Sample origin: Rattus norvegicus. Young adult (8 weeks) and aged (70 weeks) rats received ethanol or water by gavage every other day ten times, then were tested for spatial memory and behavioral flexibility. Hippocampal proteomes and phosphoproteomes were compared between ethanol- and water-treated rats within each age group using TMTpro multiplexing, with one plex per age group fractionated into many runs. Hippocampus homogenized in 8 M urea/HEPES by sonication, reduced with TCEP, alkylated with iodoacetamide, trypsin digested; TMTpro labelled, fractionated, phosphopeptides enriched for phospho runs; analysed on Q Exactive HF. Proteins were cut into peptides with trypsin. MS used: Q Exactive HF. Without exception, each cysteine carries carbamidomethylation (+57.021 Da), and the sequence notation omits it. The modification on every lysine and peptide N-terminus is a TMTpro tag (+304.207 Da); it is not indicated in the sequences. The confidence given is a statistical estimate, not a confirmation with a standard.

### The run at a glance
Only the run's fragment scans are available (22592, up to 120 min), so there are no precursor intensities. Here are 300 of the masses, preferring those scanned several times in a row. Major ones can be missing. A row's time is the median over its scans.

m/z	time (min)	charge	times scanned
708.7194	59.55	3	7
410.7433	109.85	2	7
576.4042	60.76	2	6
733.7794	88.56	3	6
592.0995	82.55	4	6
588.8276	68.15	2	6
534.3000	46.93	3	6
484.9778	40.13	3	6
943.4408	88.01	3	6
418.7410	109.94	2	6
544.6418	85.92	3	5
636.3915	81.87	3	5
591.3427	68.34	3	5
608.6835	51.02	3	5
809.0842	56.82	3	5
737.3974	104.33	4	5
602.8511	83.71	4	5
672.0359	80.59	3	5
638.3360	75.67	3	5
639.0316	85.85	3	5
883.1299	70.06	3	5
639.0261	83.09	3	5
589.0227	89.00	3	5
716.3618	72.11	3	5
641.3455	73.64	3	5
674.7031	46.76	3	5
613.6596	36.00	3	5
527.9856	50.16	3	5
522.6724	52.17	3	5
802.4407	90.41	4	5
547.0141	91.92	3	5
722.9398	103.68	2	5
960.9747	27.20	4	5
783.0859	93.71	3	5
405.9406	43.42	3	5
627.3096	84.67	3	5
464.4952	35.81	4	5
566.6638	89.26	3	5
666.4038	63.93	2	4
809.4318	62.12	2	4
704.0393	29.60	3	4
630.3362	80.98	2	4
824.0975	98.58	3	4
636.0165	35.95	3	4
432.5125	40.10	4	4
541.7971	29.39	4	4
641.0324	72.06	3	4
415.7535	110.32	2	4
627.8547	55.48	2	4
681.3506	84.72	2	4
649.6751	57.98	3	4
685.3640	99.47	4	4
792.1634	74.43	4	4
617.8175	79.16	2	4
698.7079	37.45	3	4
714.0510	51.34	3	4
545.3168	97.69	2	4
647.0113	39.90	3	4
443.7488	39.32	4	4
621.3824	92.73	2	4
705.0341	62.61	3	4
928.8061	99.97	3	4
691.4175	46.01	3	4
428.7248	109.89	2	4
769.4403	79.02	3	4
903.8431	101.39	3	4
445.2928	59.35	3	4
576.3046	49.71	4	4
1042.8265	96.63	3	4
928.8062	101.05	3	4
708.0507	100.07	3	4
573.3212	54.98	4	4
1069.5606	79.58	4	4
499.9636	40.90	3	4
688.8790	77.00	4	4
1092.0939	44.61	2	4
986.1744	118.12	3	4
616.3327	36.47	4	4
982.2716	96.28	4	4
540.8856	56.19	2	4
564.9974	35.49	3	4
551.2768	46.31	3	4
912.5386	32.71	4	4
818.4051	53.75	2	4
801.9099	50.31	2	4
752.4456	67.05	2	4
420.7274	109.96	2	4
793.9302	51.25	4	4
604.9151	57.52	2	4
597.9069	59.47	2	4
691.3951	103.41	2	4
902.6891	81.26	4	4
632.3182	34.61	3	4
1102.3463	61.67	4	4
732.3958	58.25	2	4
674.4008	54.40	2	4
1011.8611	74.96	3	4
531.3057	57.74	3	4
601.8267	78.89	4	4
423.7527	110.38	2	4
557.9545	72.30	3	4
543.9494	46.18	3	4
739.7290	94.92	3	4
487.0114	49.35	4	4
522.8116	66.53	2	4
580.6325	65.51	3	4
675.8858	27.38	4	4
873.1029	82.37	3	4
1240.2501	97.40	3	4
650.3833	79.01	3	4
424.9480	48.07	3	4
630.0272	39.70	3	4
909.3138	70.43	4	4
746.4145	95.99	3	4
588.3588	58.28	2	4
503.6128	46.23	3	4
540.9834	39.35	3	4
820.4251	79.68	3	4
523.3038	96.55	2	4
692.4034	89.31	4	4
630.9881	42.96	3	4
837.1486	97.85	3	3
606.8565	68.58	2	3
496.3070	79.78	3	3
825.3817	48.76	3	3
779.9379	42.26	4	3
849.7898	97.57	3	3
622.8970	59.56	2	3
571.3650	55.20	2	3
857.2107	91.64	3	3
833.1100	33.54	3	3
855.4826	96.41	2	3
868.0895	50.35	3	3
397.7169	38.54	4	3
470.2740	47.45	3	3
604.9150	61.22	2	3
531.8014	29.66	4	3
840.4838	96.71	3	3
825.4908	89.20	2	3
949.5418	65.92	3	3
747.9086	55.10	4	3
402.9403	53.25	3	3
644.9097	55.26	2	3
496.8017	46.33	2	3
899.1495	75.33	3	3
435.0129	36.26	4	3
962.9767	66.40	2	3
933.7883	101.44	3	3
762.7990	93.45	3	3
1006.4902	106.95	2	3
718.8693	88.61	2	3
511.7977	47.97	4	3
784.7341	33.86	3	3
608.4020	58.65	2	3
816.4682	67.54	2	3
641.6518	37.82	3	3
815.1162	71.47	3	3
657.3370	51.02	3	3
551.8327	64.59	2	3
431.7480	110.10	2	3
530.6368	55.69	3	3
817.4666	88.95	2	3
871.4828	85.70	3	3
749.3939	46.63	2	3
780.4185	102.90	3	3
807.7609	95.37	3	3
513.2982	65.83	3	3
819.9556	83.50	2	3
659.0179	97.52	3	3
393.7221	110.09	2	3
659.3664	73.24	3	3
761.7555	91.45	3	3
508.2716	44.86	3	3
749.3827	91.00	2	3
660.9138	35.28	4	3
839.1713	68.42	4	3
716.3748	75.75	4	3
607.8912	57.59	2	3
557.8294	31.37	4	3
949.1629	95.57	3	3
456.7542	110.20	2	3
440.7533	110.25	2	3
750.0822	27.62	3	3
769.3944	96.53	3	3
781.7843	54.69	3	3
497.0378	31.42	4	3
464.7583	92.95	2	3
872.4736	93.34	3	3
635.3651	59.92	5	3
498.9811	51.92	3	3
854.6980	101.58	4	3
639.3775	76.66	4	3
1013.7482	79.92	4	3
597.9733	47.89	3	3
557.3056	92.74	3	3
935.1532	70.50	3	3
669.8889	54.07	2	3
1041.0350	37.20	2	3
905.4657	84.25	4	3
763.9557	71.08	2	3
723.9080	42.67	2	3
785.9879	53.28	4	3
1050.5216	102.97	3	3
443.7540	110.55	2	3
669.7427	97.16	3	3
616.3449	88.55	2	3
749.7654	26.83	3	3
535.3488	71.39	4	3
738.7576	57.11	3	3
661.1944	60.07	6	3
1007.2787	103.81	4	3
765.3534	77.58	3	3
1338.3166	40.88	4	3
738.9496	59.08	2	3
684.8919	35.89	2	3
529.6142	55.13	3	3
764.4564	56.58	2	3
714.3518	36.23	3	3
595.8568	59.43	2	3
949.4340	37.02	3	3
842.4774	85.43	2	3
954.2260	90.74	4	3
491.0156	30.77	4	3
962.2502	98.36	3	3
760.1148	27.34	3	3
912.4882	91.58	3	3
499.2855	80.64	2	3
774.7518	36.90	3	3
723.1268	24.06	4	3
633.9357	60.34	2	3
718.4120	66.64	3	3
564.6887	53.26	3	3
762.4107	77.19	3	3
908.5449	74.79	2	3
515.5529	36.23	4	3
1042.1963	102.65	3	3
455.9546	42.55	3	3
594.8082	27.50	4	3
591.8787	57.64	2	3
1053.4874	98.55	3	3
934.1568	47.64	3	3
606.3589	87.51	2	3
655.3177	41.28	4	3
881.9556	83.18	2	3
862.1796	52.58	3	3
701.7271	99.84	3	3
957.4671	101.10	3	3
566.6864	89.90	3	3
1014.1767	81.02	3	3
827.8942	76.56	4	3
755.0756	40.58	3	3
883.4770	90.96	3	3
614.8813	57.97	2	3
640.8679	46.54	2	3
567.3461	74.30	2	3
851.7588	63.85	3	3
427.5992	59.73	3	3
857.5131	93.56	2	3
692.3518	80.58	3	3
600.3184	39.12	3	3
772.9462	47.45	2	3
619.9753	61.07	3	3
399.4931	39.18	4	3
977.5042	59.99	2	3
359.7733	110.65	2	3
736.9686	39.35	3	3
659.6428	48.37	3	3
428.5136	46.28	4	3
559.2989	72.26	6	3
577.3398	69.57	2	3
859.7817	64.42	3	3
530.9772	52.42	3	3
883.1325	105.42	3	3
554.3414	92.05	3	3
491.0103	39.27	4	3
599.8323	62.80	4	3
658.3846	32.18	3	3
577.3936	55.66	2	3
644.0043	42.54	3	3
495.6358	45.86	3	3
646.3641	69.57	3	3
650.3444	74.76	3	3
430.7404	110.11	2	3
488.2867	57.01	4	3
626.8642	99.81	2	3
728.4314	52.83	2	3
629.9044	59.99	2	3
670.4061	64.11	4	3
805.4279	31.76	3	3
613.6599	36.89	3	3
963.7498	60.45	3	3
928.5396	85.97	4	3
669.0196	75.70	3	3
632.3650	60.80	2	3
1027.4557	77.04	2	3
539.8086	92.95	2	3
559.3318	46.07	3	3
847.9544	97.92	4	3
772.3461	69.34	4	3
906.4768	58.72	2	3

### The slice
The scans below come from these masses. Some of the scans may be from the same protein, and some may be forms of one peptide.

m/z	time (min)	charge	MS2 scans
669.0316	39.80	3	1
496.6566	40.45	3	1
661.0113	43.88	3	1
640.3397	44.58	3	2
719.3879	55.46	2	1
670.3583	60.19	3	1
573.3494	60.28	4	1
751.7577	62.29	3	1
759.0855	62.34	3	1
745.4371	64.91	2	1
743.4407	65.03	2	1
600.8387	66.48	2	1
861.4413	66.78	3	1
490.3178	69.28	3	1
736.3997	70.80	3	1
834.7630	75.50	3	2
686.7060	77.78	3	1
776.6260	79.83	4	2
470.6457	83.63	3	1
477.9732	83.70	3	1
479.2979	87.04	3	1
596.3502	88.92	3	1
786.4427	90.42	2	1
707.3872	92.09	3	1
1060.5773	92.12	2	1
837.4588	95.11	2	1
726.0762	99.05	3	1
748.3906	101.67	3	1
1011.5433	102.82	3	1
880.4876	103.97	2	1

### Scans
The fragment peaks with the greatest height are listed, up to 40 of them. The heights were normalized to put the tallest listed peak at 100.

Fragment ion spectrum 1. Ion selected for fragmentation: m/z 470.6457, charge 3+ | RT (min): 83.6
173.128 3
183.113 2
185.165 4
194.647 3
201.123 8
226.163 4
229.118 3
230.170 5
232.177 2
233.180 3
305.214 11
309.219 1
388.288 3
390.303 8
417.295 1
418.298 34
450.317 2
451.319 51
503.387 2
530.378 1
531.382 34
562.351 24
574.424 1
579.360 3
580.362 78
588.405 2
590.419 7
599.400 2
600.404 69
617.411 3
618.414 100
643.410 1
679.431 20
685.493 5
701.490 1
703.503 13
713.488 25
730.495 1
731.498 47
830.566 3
Plausible peptides:
  LLSLVEK | strong, 95%
  LLSIVEK | very weak, 5%
I/L variants: identical fragment masses.
From: Ryanodine receptor 2 (Ryr2, B0LPN4)
Fragment matches (top candidate): 173.13 [internal LS-CO] | 183.11 [internal LS-H2O] | 201.12 [internal LS] | 226.16 [y1 2+] | 229.12 [internal VE] | 305.21 [whole tag] | 390.30 [a1] | 418.30 [b1] | 451.32 [y1] | 503.39 [a2] | 531.38 [b2] | 562.35 [y2-H2O] | 580.36 [y2] | 590.42 [a3] | 600.40 [b3-H2O] | 618.41 [b3] | 679.43 [y3] | 703.50 [a4] | 713.49 [b4-H2O] | 731.50 [b4] | 830.57 [b5]

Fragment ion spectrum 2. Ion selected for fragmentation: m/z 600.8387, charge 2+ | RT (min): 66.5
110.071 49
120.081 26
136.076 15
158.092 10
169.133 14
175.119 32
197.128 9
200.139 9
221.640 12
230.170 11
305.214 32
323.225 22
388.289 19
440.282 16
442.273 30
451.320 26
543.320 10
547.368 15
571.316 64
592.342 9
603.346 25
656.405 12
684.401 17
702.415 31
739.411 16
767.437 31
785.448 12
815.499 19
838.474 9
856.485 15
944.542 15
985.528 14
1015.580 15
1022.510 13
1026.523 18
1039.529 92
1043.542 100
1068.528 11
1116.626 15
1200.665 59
Plausible peptides:
  TWFLSSR | strong, 90%
From: V-set immunoregulatory receptor (Vsir, A0ABK0L5H3)
Fragment matches: 120.08 [F immonium] | 158.09 [y1-NH3] | 175.12 [y1] | 305.21 [whole tag] | 592.34 [b2] | 739.41 [b3] | 1200.67 [parent]
Looks chimeric with: HEITAEIVSLEVR (3+), giving 571.32 [b2] | 603.35 [y5] | 684.40 [b3] | 702.42 [y6] | 785.45 [b4] | 815.50 [y7] | 856.49 [b5] | 944.54 [y8] | 985.53 [b6] | 1015.58 [y9] | 1116.63 [y10]

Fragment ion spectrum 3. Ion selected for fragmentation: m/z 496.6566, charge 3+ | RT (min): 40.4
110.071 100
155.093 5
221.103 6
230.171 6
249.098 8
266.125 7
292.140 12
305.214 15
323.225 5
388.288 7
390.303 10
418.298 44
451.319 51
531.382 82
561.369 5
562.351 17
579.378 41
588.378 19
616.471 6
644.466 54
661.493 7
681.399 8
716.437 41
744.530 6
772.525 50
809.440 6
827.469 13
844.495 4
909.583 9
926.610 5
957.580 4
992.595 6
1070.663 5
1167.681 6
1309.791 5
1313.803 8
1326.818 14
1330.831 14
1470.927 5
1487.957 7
Plausible peptides:
  ILIQHQK | very strong, 99%
From: RCG33491, isoform CRA_a (Zfp207, A6HHB3)
Fragment matches: 110.07 [H immonium] | 266.13 [internal QH] | 305.21 [whole tag] | 390.30 [a1] | 418.30 [b1] | 451.32 [y1] | 531.38 [b2] | 561.37 [y2-H2O] | 562.35 [y2-NH3] | 579.38 [y2] | 616.47 [a3] | 644.47 [b3] | 716.44 [y3] | 744.53 [a4] | 772.53 [b4] | 827.47 [y4-NH3] | 844.50 [y4] | 909.58 [b5] | 957.58 [y5] | 1070.66 [y6] | 1487.96 [parent]

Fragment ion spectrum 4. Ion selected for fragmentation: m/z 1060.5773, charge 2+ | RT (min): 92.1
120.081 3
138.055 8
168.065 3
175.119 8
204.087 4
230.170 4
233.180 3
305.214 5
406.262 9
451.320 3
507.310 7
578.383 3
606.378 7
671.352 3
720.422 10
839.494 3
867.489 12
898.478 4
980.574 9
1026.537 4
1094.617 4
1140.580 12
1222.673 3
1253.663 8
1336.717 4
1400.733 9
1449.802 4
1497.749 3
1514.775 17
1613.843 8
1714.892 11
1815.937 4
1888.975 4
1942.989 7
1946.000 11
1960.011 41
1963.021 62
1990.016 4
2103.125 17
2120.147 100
Plausible peptides:
  TTVNFINQNLFSYVR | very strong, 99%
From: BH3-interacting domain death agonist (Bid, Q9JLT6)
Fragment matches: 120.08 [F immonium] | 175.12 [y1] | 305.21 [whole tag] | 406.26 [b1] | 507.31 [b2] | 578.38 [a3] | 606.38 [b3] | 671.35 [y5] | 720.42 [b4] | 839.49 [a5] | 867.49 [b5] | 898.48 [y7] | 980.57 [b6] | 1026.54 [y8] | 1094.62 [b7] | 1140.58 [y9] | 1222.67 [b8] | 1253.66 [y10] | 1336.72 [b9] | 1400.73 [y11] | 1449.80 [b10] | 1497.75 [y12-NH3] | 1514.78 [y12] | 1613.84 [y13] | 1714.89 [y14] | 2120.15 [parent]

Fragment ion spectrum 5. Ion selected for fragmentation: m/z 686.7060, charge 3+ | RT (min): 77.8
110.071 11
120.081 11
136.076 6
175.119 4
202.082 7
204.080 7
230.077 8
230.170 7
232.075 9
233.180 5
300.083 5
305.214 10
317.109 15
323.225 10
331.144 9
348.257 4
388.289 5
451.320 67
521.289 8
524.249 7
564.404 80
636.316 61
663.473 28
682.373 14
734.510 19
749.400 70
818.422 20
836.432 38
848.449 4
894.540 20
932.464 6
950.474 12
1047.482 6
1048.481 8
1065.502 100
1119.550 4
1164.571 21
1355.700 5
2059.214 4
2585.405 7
Plausible peptides:
  TDDLSNDVCAVLK | very strong, 99%
From: Serine/threonine-protein kinase N2 (Pkn2, O08874)
Fragment matches: 202.08 [internal SN] | 204.08 [internal CA-CO] | 230.08 [internal ND] | 232.08 [internal CA] | 305.21 [whole tag] | 317.11 [internal SND] | 331.14 [internal VCA] | 451.32 [y1] | 521.29 [b2] | 564.40 [y2] | 636.32 [b3] | 663.47 [y3] | 734.51 [y4] | 749.40 [b4] | 818.42 [b5-H2O] | 836.43 [b5] | 894.54 [y5] | 932.46 [b6-H2O] | 950.47 [b6] | 1047.48 [b7-H2O] | 1048.48 [b7-NH3] | 1065.50 [b7] | 1164.57 [b8]

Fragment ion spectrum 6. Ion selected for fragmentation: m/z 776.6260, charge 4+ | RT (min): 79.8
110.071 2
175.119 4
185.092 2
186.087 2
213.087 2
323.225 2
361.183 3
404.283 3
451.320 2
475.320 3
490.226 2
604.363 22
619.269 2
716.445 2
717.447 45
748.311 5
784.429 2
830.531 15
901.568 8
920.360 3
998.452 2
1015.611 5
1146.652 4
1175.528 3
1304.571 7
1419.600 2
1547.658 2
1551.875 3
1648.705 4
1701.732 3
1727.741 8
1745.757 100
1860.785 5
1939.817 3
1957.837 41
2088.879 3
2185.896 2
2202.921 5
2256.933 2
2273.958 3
Plausible peptides:
  VAELLANMPDPTQDEVRGDEEEGER | very strong, 99%
From: Ryanodine receptor 2 (Ryr2, B0LPN4)
Fragment matches: 175.12 [y1] | 185.09 [internal PD-CO] | 186.09 [internal AN] | 213.09 [internal PD] | 361.18 [y3] | 404.28 [b1] | 475.32 [b2] | 490.23 [y4] | 604.36 [b3] | 619.27 [y5] | 717.45 [b4] | 748.31 [y6] | 830.53 [b5] | 901.57 [b6] | 920.36 [y8] | 1015.61 [b7] | 1146.65 [b8] | 1175.53 [y10] | 1304.57 [y11] | 1419.60 [y12] | 1547.66 [y13] | 1648.71 [y14] | 1727.74 [y15-H2O] | 1745.76 [y15] | 1860.79 [y16] | 1939.82 [y17-H2O] | 1957.84 [y17] | 2088.88 [y18] | 2185.90 [y19-NH3] | 2202.92 [y19] | 2256.93 [y20-NH3] | 2273.96 [y20]

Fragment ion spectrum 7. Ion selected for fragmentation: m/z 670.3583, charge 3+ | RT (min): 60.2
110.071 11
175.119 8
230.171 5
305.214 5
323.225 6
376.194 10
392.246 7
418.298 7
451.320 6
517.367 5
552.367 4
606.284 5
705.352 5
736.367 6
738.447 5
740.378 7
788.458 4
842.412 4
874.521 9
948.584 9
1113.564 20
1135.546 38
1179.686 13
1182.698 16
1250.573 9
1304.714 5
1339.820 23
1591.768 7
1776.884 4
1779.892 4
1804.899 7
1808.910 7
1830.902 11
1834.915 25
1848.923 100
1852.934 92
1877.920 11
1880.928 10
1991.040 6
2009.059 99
Plausible peptides: unknown

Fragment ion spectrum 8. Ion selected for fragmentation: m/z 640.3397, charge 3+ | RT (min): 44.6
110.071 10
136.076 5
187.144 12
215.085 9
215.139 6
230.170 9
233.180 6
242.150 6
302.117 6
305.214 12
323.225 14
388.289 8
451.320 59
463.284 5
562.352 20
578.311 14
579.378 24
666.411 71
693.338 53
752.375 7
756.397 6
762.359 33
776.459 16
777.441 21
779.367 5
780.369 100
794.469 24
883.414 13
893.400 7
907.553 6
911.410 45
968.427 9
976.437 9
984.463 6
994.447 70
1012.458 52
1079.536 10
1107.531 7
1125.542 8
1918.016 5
Plausible peptides:
  GTDDSMTLQSQK | very strong, 99%
From: Histone deacetylase complex subunit SAP18 (Sap18, G3V7F6)
Fragment matches: 187.14 [internal TL-CO] | 215.14 [internal TL] | 242.15 [internal LQ] | 305.21 [whole tag] | 451.32 [y1] | 463.28 [b2] | 562.35 [y2-NH3] | 578.31 [b3] | 579.38 [y2] | 666.41 [y3] | 693.34 [b4] | 752.38 [a5] | 762.36 [b5-H2O] | 776.46 [y4-H2O] | 777.44 [y4-NH3] | 780.37 [b5] | 794.47 [y4] | 883.41 [a6] | 893.40 [b6-H2O] | 907.55 [y5] | 911.41 [b6] | 984.46 [a7] | 994.45 [b7-H2O] | 1012.46 [b7] | 1107.53 [b8-H2O] | 1125.54 [b8]

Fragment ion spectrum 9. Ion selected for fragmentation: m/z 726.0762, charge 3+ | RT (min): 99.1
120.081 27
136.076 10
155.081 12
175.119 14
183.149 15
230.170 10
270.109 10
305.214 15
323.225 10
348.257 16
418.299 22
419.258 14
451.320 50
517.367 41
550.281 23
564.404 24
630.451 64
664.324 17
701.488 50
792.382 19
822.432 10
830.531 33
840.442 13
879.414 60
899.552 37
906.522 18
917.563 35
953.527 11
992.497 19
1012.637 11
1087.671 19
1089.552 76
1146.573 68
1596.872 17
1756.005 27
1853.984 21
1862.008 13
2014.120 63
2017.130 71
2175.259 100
Plausible peptides:
  LVLAESLGPLSQNPFMR | very strong, 99%
From: Taperin (Tprn, Q5XHX2)
Fragment matches: 120.08 [F immonium] | 155.08 [internal GP] | 175.12 [y1] | 305.21 [whole tag] | 418.30 [b1] | 517.37 [b2] | 550.28 [y4] | 630.45 [b3] | 664.32 [y5] | 701.49 [b4] | 792.38 [y6] | 830.53 [b5] | 879.41 [y7] | 899.55 [b6-H2O] | 917.56 [b6] | 992.50 [y8] | 1012.64 [b7-H2O] | 1087.67 [b8] | 1089.55 [y9] | 1146.57 [y10]

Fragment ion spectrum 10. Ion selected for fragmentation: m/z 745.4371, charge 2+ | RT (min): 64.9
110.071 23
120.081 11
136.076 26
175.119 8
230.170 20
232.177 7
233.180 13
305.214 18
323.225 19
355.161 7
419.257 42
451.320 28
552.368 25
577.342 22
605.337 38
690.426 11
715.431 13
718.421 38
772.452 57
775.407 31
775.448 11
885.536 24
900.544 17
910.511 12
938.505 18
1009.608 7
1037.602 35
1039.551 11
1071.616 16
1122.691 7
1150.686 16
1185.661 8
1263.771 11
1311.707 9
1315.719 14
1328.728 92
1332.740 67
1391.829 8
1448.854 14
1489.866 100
Plausible peptides:
  NWLGYTK | very strong, 99%
From: Spermatogenesis-defective protein 39 homolog (Vipas39, Q5PQN6)
Fragment matches: 136.08 [Y immonium] | 305.21 [whole tag] | 419.26 [b1] | 451.32 [y1] | 552.37 [y2] | 577.34 [a2] | 605.34 [b2] | 690.43 [a3] | 715.43 [y3] | 718.42 [b3] | 772.45 [y4] | 775.45 [b4] | 885.54 [y5] | 910.51 [a5] | 938.51 [b5] | 1039.55 [b6] | 1071.62 [y6] | 1489.87 [parent]

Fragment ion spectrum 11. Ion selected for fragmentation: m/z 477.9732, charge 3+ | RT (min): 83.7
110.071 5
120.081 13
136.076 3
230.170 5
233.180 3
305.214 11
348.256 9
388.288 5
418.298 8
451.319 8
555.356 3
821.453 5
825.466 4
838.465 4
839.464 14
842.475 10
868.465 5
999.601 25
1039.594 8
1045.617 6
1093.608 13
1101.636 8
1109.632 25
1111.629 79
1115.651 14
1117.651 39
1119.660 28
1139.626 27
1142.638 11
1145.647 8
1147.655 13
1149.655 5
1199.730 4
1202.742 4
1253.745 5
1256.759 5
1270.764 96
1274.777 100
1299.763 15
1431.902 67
Plausible peptides: unknown

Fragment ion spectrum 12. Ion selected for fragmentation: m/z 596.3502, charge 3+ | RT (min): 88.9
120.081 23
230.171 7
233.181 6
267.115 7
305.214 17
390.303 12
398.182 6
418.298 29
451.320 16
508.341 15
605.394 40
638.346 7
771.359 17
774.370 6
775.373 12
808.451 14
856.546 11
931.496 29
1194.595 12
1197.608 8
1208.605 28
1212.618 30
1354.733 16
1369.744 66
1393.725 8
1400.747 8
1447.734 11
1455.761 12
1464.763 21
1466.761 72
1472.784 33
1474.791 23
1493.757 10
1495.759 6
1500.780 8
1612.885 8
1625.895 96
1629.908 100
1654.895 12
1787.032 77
Plausible peptides: no peptide assigned

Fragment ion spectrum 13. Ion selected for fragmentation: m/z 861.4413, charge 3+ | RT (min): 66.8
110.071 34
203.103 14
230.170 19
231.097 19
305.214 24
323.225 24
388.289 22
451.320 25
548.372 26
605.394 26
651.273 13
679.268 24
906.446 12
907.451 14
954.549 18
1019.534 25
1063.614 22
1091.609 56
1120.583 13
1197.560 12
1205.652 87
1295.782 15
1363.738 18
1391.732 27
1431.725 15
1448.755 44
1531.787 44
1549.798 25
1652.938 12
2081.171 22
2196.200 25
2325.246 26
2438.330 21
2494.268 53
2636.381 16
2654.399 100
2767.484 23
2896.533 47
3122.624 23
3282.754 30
Plausible peptides: unknown

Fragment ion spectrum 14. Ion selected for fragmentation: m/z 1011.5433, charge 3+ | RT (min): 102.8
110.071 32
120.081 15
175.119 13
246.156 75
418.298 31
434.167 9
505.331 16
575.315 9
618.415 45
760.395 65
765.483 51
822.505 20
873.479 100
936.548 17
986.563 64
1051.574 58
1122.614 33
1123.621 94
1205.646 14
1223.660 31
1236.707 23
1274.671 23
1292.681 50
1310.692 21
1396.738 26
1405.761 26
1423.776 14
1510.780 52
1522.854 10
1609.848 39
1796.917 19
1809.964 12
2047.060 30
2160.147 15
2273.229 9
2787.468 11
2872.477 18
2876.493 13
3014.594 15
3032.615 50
Plausible peptides:
  ISLFGNDATSIVNCLHILGQTLDAR | very strong, 99%
From: Ryanodine receptor 2 (Ryr2, B0LPN4)
Fragment matches: 110.07 [H immonium] | 120.08 [F immonium] | 175.12 [y1] | 246.16 [y2] | 418.30 [b1] | 434.17 [internal FGND] | 505.33 [b2] | 575.32 [y5] | 618.42 [b3] | 760.40 [y7] | 765.48 [b4] | 822.51 [b5] | 873.48 [y8] | 936.55 [b6] | 986.56 [y9] | 1051.57 [b7] | 1122.61 [b8] | 1123.62 [y10] | 1205.65 [b9-H2O] | 1223.66 [b9] | 1236.71 [y11] | 1292.68 [b10-H2O] | 1310.69 [b10] | 1396.74 [y12] | 1405.76 [b11-H2O] | 1423.78 [b11] | 1510.78 [y13] | 1522.85 [b12] | 1609.85 [y14] | 1796.92 [b14] | 1809.96 [y16] | 2047.06 [b16] | 2160.15 [b17] | 2273.23 [b18] | 2787.47 [b23] | 3032.62 [parent]

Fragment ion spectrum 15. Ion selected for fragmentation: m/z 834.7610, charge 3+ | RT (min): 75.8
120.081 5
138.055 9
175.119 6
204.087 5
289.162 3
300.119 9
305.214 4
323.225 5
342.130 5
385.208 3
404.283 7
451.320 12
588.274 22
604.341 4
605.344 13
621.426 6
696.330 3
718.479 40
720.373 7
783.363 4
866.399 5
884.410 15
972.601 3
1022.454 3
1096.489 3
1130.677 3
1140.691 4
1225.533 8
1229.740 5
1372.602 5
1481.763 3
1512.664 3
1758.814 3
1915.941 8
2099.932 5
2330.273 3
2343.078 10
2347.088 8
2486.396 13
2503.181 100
Plausible peptides:
  SCGSSTPDEFPSDIPGIK | very strong, 99%
From: Eukaryotic translation initiation factor 2 subunit 3, Y-linked (Eif2s3y, C9WPN6)
Fragment matches: 120.08 [F immonium] | 300.12 [internal PSD] | 305.21 [whole tag] | 342.13 [internal PDE] | 451.32 [y1] | 621.43 [y3] | 696.33 [b4] | 718.48 [y4] | 783.36 [b5] | 866.40 [b6-H2O] | 884.41 [b6] | 1096.49 [b8] | 1130.68 [y8] | 1225.53 [b9] | 1372.60 [b10]

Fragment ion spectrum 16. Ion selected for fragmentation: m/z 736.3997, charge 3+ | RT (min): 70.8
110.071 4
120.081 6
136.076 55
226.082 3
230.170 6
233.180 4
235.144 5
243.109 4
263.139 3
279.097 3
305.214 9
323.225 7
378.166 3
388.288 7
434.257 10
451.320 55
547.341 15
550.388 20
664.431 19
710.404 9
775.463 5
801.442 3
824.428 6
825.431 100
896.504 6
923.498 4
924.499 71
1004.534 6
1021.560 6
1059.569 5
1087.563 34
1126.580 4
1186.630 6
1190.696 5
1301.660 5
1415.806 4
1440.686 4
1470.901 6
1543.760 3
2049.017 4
Plausible peptides:
  ELYDVYVDNQNVK | very strong, 99%
From: DENN domain-containing protein 11 (Dennd11, Q0PGW2)
Fragment matches: 136.08 [Y immonium] | 235.14 [internal VY-CO] | 243.11 [internal NQ] | 263.14 [internal VY] | 279.10 [internal YD] | 305.21 [whole tag] | 378.17 [internal YDV] | 434.26 [b1] | 451.32 [y1] | 547.34 [b2] | 550.39 [y2] | 664.43 [y3] | 710.40 [b3] | 775.46 [y4-NH3] | 825.43 [b4] | 896.50 [a5] | 924.50 [b5] | 1004.53 [y6-NH3] | 1021.56 [y6] | 1059.57 [a6] | 1087.56 [b6] | 1186.63 [b7] | 1301.66 [b8] | 1543.76 [b10]

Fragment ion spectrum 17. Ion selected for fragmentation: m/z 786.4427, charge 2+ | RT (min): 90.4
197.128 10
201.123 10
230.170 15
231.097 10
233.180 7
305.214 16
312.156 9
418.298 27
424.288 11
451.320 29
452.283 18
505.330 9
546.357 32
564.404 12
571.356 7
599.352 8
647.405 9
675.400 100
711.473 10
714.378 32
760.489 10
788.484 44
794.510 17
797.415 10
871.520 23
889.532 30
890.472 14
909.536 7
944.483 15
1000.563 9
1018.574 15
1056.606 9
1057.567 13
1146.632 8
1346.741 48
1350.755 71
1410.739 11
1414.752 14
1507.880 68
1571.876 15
Plausible peptides:
  FFDM[+15.9949]FLK | very strong, 99%
From: Ryanodine receptor 2 (Ryr2, B0LPN4) (or a close relative)
Fragment matches: 305.21 [whole tag] | 424.29 [a1] | 451.32 [y1] | 452.28 [b1] | 564.40 [y2] | 571.36 [a2] | 599.35 [b2] | 711.47 [y3] | 714.38 [b3] | 794.51 [y4-CH4SO] | 797.42 [b4-CH4SO] | 909.54 [y5-CH4SO] | 944.48 [b5-CH4SO] | 1056.61 [y6-CH4SO] | 1057.57 [b6-CH4SO] | 1571.88 [parent]

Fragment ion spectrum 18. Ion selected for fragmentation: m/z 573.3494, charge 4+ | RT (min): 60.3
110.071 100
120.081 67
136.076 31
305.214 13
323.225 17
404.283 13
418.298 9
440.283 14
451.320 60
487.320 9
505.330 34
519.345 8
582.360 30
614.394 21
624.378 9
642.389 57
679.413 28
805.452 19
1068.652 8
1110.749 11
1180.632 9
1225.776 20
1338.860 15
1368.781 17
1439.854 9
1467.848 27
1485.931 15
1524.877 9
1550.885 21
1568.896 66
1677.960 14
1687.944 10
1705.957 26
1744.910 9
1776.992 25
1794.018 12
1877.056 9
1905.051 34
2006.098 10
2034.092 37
Plausible peptides:
  VTHYFIDLNKK | very strong, 99%
From: Phytanoyl-CoA hydroxylase-interacting protein (Phyhip, Q568Z9)
Fragment matches: 110.07 [H immonium] | 120.08 [F immonium] | 136.08 [Y immonium] | 305.21 [whole tag] | 404.28 [b1] | 451.32 [y1] | 487.32 [b2-H2O] | 505.33 [b2] | 614.39 [a3] | 624.38 [b3-H2O] | 642.39 [b3] | 805.45 [b4] | 1110.75 [y4] | 1180.63 [b7] | 1225.78 [y5] | 1338.86 [y6] | 1485.93 [y7]

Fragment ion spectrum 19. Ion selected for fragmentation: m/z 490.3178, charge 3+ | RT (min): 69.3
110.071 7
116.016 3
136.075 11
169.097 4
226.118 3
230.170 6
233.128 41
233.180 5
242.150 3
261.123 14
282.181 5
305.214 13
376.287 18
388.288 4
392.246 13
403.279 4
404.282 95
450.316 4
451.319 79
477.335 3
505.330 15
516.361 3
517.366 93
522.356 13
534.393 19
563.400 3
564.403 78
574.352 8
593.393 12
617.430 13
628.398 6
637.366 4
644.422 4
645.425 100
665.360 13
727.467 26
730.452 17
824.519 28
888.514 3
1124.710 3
Plausible peptides:
  VLQPYLK | very strong, 99%
From: Phytanoyl-CoA hydroxylase-interacting protein (Phyhip, Q568Z9)
Fragment matches: 136.08 [Y immonium] | 226.12 [internal QP] | 233.13 [internal PY-CO] | 242.15 [internal LQ] | 261.12 [internal PY] | 305.21 [whole tag] | 376.29 [a1] | 404.28 [b1] | 451.32 [y1] | 517.37 [b2] | 564.40 [y2] | 617.43 [a3] | 628.40 [b3-NH3] | 645.43 [b3] | 727.47 [y3] | 824.52 [y4] | 888.51 [b5-NH3]

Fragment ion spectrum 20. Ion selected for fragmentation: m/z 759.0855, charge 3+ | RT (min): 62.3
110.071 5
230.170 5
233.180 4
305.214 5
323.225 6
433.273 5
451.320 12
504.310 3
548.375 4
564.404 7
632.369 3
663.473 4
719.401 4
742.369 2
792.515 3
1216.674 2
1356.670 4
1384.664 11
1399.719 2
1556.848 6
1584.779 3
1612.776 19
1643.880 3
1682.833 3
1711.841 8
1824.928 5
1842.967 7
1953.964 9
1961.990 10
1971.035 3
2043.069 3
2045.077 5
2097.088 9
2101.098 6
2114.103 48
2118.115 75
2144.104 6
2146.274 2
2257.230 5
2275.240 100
Plausible peptides:
  QAQSPSGVSSEVEVLK with a sodium ion in place of a proton (+21.982 Da); the site is not settled | strong, 90%
From: PTPRF interacting protein alpha 2 (Ppfia2, A0A8I6AM56)
Fragment matches: 305.21 [whole tag] | 433.27 [b1] | 451.32 [y1] | 504.31 [b2] | 564.40 [y2] | 632.37 [b3] | 663.47 [y3] | 719.40 [b4] | 792.52 [y4] | 1216.67 [y8] | 1356.67 [a11] | 1384.66 [b11] | 1556.85 [y12] | 1584.78 [a13] | 1612.78 [b13] | 1643.88 [y13] | 1711.84 [b14] | 1824.93 [b15] | 1842.97 [y15] | 2275.24 [parent]

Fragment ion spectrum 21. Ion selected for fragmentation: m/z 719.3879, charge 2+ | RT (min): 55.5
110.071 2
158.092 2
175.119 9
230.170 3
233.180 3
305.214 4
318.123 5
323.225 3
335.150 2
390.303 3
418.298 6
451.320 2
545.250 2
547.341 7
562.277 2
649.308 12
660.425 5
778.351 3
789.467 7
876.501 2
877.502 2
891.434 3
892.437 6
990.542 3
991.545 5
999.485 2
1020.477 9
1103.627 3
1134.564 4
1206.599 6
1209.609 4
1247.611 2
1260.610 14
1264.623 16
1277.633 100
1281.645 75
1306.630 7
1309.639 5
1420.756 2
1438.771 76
Plausible peptides:
  LEIESNICR | very strong, 99%
From: A-kinase anchor protein 10, mitochondrial (Akap10, A0A8I6ABZ8)
Fragment matches: 158.09 [y1-NH3] | 175.12 [y1] | 305.21 [whole tag] | 318.12 [y2-NH3] | 335.15 [y2] | 390.30 [a1] | 418.30 [b1] | 545.25 [y4-NH3] | 547.34 [b2] | 562.28 [y4] | 649.31 [y5] | 660.43 [b3] | 778.35 [y6] | 789.47 [b4] | 876.50 [b5] | 877.50 [b5 iso1] | 891.43 [y7] | 990.54 [b6] | 1020.48 [y8] | 1103.63 [b7]

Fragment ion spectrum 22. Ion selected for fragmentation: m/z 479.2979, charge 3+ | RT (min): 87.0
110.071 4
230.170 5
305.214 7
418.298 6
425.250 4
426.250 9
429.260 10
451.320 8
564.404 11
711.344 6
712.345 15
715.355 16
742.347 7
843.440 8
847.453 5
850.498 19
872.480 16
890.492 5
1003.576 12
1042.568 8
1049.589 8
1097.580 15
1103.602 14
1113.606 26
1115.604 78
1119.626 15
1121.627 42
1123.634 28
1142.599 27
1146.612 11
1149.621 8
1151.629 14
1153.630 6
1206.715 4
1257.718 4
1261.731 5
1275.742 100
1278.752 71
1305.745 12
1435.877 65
Plausible peptides:
  IFGLDLK with a sodium ion in place of a proton (+21.982 Da); the site is not settled | very weak, 35%
  another sequence or form | moderate, 65%
From: Ryanodine receptor 2 (Ryr2, B0LPN4) (or a close relative), if the peptide is right
Fragment matches: 305.21 [whole tag] | 418.30 [b1] | 451.32 [y1] | 564.40 [y2] | 872.48 [b5] | 1435.88 [parent]

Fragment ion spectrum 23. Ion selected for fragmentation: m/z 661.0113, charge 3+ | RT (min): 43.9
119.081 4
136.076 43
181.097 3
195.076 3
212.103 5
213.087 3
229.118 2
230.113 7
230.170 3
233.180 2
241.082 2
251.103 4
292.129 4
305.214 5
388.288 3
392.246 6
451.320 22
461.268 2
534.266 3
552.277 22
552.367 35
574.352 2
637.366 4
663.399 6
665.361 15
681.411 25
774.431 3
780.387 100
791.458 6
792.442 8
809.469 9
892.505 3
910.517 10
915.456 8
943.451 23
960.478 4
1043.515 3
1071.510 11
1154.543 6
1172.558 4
Plausible peptides:
  SCLDYQTQETK | very strong, 99%
From: A-kinase anchor protein 10, mitochondrial (Akap10, A0A8I6ABZ8)
Fragment matches: 136.08 [Y immonium] | 212.10 [internal QT-H2O] | 229.12 [internal LD] | 230.11 [internal QT] | 292.13 [internal YQ] | 305.21 [whole tag] | 392.25 [b1] | 451.32 [y1] | 534.27 [b2-H2O] | 552.28 [b2] | 552.37 [y2] | 637.37 [a3] | 663.40 [y3-H2O] | 665.36 [b3] | 681.41 [y3] | 780.39 [b4] | 791.46 [y4-H2O] | 792.44 [y4-NH3] | 809.47 [y4] | 892.51 [y5-H2O] | 910.52 [y5] | 915.46 [a5] | 943.45 [b5] | 1043.52 [a6] | 1071.51 [b6] | 1154.54 [b7-H2O] | 1172.56 [b7]

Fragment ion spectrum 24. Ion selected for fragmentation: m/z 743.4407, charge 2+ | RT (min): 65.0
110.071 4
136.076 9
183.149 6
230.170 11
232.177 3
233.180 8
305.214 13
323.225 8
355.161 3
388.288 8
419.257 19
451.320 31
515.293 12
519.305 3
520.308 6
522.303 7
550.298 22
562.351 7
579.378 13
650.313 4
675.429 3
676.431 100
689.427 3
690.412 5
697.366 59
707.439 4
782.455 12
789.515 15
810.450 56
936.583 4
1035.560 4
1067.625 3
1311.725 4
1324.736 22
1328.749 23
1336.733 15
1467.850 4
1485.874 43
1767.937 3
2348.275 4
Plausible peptides:
  NMFLPQK | very strong, 99%
From: Cullin-5 (Cul5, Q9JJ31)
Fragment matches: 305.21 [whole tag] | 419.26 [b1] | 451.32 [y1] | 522.30 [a2] | 550.30 [b2] | 562.35 [y2-NH3] | 579.38 [y2] | 676.43 [y3] | 697.37 [b3] | 782.46 [a4] | 789.52 [y4] | 810.45 [b4] | 936.58 [y5] | 1035.56 [b6] | 1067.63 [y6] | 1485.87 [parent]

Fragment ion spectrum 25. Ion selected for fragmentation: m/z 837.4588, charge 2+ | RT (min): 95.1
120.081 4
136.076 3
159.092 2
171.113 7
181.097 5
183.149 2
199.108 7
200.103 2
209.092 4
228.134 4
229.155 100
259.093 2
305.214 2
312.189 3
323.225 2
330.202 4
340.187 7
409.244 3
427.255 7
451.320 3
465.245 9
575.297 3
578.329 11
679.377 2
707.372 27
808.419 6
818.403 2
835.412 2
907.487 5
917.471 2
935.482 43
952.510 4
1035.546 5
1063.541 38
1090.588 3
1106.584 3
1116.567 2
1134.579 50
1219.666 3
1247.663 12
Plausible peptides:
  CLEEVQALPTPL | very strong, 99%
From: H/ACA ribonucleoprotein complex subunit 2 (Nhp2, A6HE60)
Fragment matches: 171.11 [internal PT-CO] | 181.10 [internal PT-H2O] | 199.11 [internal PT] | 200.10 [internal QA] | 228.13 [internal VQ] | 229.16 [y2] | 259.09 [internal EE] | 305.21 [whole tag] | 312.19 [y3-H2O] | 330.20 [y3] | 409.24 [y4-H2O] | 427.26 [y4] | 465.25 [b1] | 578.33 [b2] | 679.38 [a3] | 707.37 [b3] | 818.40 [b4-H2O] | 907.49 [a5] | 917.47 [b5-H2O] | 935.48 [b5] | 1035.55 [a6] | 1063.54 [b6] | 1106.58 [a7] | 1116.57 [b7-H2O] | 1134.58 [b7] | 1219.67 [a8] | 1247.66 [b8]

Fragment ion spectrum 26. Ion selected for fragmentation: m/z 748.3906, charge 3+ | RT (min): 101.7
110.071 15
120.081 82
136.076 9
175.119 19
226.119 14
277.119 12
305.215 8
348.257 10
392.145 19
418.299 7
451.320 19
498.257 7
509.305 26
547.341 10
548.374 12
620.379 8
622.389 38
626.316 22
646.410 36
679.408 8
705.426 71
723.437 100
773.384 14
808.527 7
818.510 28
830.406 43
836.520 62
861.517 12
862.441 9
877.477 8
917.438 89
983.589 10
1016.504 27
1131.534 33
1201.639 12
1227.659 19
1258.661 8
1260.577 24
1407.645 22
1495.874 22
Plausible peptides:
  GFLTIFEDVSGFGAWHR | very strong, 99%
From: Anillin, actin binding protein (Anln, A0A8I6AE50)
Fragment matches: 110.07 [H immonium] | 120.08 [F immonium] | 175.12 [y1] | 277.12 [internal FE] | 305.22 [whole tag] | 392.15 [internal FED] | 498.26 [y3] | 509.31 [b2] | 622.39 [b3] | 626.32 [y5] | 705.43 [b4-H2O] | 723.44 [b4] | 773.38 [y6] | 808.53 [a5] | 818.51 [b5-H2O] | 830.41 [y7] | 836.52 [b5] | 917.44 [y8] | 983.59 [b6] | 1016.50 [y9] | 1131.53 [y10] | 1227.66 [b8] | 1260.58 [y11] | 1407.65 [y12]

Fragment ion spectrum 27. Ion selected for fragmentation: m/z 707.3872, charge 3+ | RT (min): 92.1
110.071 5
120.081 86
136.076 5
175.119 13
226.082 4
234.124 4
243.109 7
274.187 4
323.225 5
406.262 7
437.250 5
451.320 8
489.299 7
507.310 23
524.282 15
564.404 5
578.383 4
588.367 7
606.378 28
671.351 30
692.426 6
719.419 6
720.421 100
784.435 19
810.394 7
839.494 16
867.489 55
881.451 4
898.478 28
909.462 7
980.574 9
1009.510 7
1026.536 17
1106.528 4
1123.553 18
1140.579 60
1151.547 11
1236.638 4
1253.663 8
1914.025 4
Same neutral mass as scan 4, at another charge and at about the same time. The peaks in common include that scan's b5, b6, y1, y5, y7, y8, y9 and y10.
Plausible peptides:
  TTVNFINQNLFSYVR | very strong, 99%
From: BH3-interacting domain death agonist (Bid, Q9JLT6)
Fragment matches: 120.08 [F immonium] | 136.08 [Y immonium] | 175.12 [y1] | 243.11 [internal NQ] | 274.19 [y2] | 406.26 [b1] | 437.25 [y3] | 489.30 [b2-H2O] | 507.31 [b2] | 524.28 [y4] | 578.38 [a3] | 588.37 [b3-H2O] | 606.38 [b3] | 671.35 [y5] | 692.43 [a4] | 720.42 [b4] | 784.44 [y6] | 839.49 [a5] | 867.49 [b5] | 881.45 [y7-NH3] | 898.48 [y7] | 980.57 [b6] | 1009.51 [y8-NH3] | 1026.54 [y8] | 1123.55 [y9-NH3] | 1140.58 [y9] | 1236.64 [y10-NH3] | 1253.66 [y10]

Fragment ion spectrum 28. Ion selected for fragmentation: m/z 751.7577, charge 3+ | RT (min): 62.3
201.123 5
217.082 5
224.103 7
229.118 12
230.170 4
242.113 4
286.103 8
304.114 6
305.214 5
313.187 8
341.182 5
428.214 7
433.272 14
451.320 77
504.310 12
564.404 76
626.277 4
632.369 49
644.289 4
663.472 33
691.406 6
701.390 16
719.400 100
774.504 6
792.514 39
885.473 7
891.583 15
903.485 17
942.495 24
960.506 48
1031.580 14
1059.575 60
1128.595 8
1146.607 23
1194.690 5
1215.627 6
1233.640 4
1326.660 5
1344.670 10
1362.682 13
Against scan 20, this peptide measures about 21.98 Da lighter. Shared peaks include scan 20's b1, b2, b3, b4, y1, y2, y3 and y4. Shifted by that mass: scan 20's b11 to 1362.68, y8 to 1194.69.
Plausible peptides:
  QAQSPSGVSSEVEVLK | very strong, 99%
From: PTPRF interacting protein alpha 2 (Ppfia2, A0A8I6AM56)
Fragment matches: 201.12 [internal EV-CO] | 217.08 [internal SE] | 224.10 [internal PSG-H2O] | 229.12 [internal EV] | 242.11 [internal PSG] | 286.10 [internal SSE-H2O] | 304.11 [internal SSE] | 305.21 [whole tag] | 341.18 [internal PSGV] | 428.21 [internal PSGVS] | 433.27 [b1] | 451.32 [y1] | 504.31 [b2] | 564.40 [y2] | 632.37 [b3] | 663.47 [y3] | 691.41 [a4] | 701.39 [b4-H2O] | 719.40 [b4] | 774.50 [y4-H2O] | 792.51 [y4] | 885.47 [b6-H2O] | 891.58 [y5] | 903.49 [b6] | 942.50 [b7-H2O] | 960.51 [b7] | 1031.58 [a8] | 1059.58 [b8] | 1128.60 [b9-H2O] | 1146.61 [b9] | 1194.69 [y8] | 1215.63 [b10-H2O] | 1233.64 [b10] | 1344.67 [b11-H2O] | 1362.68 [b11]

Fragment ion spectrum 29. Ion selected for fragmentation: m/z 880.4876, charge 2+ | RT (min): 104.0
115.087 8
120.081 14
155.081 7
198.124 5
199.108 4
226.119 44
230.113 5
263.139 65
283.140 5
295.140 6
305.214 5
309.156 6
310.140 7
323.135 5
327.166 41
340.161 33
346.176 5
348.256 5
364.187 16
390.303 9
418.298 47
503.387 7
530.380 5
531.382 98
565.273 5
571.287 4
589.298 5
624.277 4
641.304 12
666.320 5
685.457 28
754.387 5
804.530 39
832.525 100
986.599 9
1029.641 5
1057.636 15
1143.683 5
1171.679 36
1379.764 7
Plausible peptides: no peptide assigned

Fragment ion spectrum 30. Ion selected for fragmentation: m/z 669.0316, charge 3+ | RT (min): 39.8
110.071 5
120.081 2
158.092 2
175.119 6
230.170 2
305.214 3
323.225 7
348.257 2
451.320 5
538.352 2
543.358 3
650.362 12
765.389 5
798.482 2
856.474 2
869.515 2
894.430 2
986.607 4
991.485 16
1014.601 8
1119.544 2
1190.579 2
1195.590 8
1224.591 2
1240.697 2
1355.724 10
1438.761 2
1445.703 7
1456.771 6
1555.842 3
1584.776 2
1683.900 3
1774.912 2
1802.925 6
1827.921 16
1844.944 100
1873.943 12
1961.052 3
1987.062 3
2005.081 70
Plausible peptides:
  VRPGTAQPEDTVQFR | very strong, 99%
From: Large ribosomal subunit protein uL23m (Mrpl23, Q63750)
Fragment matches: 120.08 [F immonium] | 158.09 [y1-NH3] | 175.12 [y1] | 305.21 [whole tag] | 543.36 [b2-NH3] | 650.36 [y5] | 765.39 [y6] | 798.48 [b5-NH3] | 869.52 [b6-NH3] | 894.43 [y7] | 986.61 [a7] | 991.49 [y8] | 1014.60 [b7] | 1119.54 [y9] | 1190.58 [y10] | 1240.70 [b9] | 1355.72 [b10] | 1438.76 [b11-H2O] | 1445.70 [y13] | 1456.77 [b11] | 1555.84 [b12] | 1584.78 [y14-NH3] | 1683.90 [b13] | 2005.08 [parent]

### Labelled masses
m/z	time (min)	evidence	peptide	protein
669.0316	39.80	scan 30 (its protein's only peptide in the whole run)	VRPGTAQPEDTVQFR	Mrpl23 (rests on one peptide)
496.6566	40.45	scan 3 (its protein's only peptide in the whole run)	ILIQHQK	Zfp207 (rests on one peptide)
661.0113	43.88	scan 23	SCLDYQTQETK	Akap10
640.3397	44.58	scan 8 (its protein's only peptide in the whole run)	GTDDSMTLQSQK	Sap18 (rests on one peptide)
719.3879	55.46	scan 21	LEIESNICR	Akap10
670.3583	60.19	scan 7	unlabelled	-
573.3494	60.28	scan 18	VTHYFIDLNKK	Phyhip
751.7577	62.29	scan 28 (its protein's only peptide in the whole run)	QAQSPSGVSSEVEVLK	Ppfia2 (rests on one peptide)
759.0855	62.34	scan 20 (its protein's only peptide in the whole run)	QAQSPSGVSSEVEVLK with a sodium ion in place of a proton (+21.982 Da); the site is not settled	Ppfia2 (rests on one peptide)
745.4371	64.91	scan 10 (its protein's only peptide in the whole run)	NWLGYTK	Vipas39 (rests on one peptide)
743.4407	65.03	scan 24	NMFLPQK	Cul5
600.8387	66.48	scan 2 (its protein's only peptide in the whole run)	TWFLSSR	Vsir (rests on one peptide)
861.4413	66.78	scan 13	unlabelled	-
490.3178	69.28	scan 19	VLQPYLK	Phyhip
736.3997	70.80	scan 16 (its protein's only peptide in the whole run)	ELYDVYVDNQNVK	Dennd11 (rests on one peptide)
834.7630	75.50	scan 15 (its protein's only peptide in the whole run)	SCGSSTPDEFPSDIPGIK	Eif2s3y (rests on one peptide)
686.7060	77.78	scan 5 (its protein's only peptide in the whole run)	TDDLSNDVCAVLK	Pkn2 (rests on one peptide)
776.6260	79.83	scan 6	VAELLANMPDPTQDEVRGDEEEGER	Ryr2
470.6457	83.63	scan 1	LLSLVEK	Ryr2
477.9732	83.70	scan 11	unlabelled	-
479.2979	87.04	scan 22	IFGLDLK + a sodium ion in place of a proton (+21.982 Da) (site open) (only a guess)	Ryr2 (or a close relative), if the peptide is right
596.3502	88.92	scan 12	unlabelled	-
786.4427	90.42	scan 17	FFDM[+15.9949]FLK	Ryr2 (or a close relative)
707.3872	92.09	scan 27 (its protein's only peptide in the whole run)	TTVNFINQNLFSYVR	Bid (rests on one peptide)
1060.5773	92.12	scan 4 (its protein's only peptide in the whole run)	TTVNFINQNLFSYVR	Bid (rests on one peptide)
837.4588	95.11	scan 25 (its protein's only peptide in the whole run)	CLEEVQALPTPL	Nhp2 (rests on one peptide)
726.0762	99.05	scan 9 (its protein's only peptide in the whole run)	LVLAESLGPLSQNPFMR	Tprn (rests on one peptide)
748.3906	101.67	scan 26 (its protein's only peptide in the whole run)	GFLTIFEDVSGFGAWHR	Anln (rests on one peptide)
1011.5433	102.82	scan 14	ISLFGNDATSIVNCLHILGQTLDAR	Ryr2
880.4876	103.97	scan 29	unlabelled	-

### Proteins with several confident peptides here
- Scans 1, 6, 14 and 17: 4 peptides of Ryanodine receptor 2 (Ryr2, B0LPN4). These scans cover residues 2021-2027, 3011-3035, 4004-4010 and 4315-4339 of its 4955 residues. 1 of the peptides could also come from a close relative. Scan 22 may belong here too.
- Scans 18 and 19: 2 peptides of Phytanoyl-CoA hydroxylase-interacting protein (Phyhip, Q568Z9). These scans cover residues 34-44 and 159-165 of its 330 residues.
- Scans 21 and 23: 2 peptides of A-kinase anchor protein 10, mitochondrial (Akap10, A0A8I6ABZ8). These scans cover residues 111-121 and 461-469 of its 676 residues.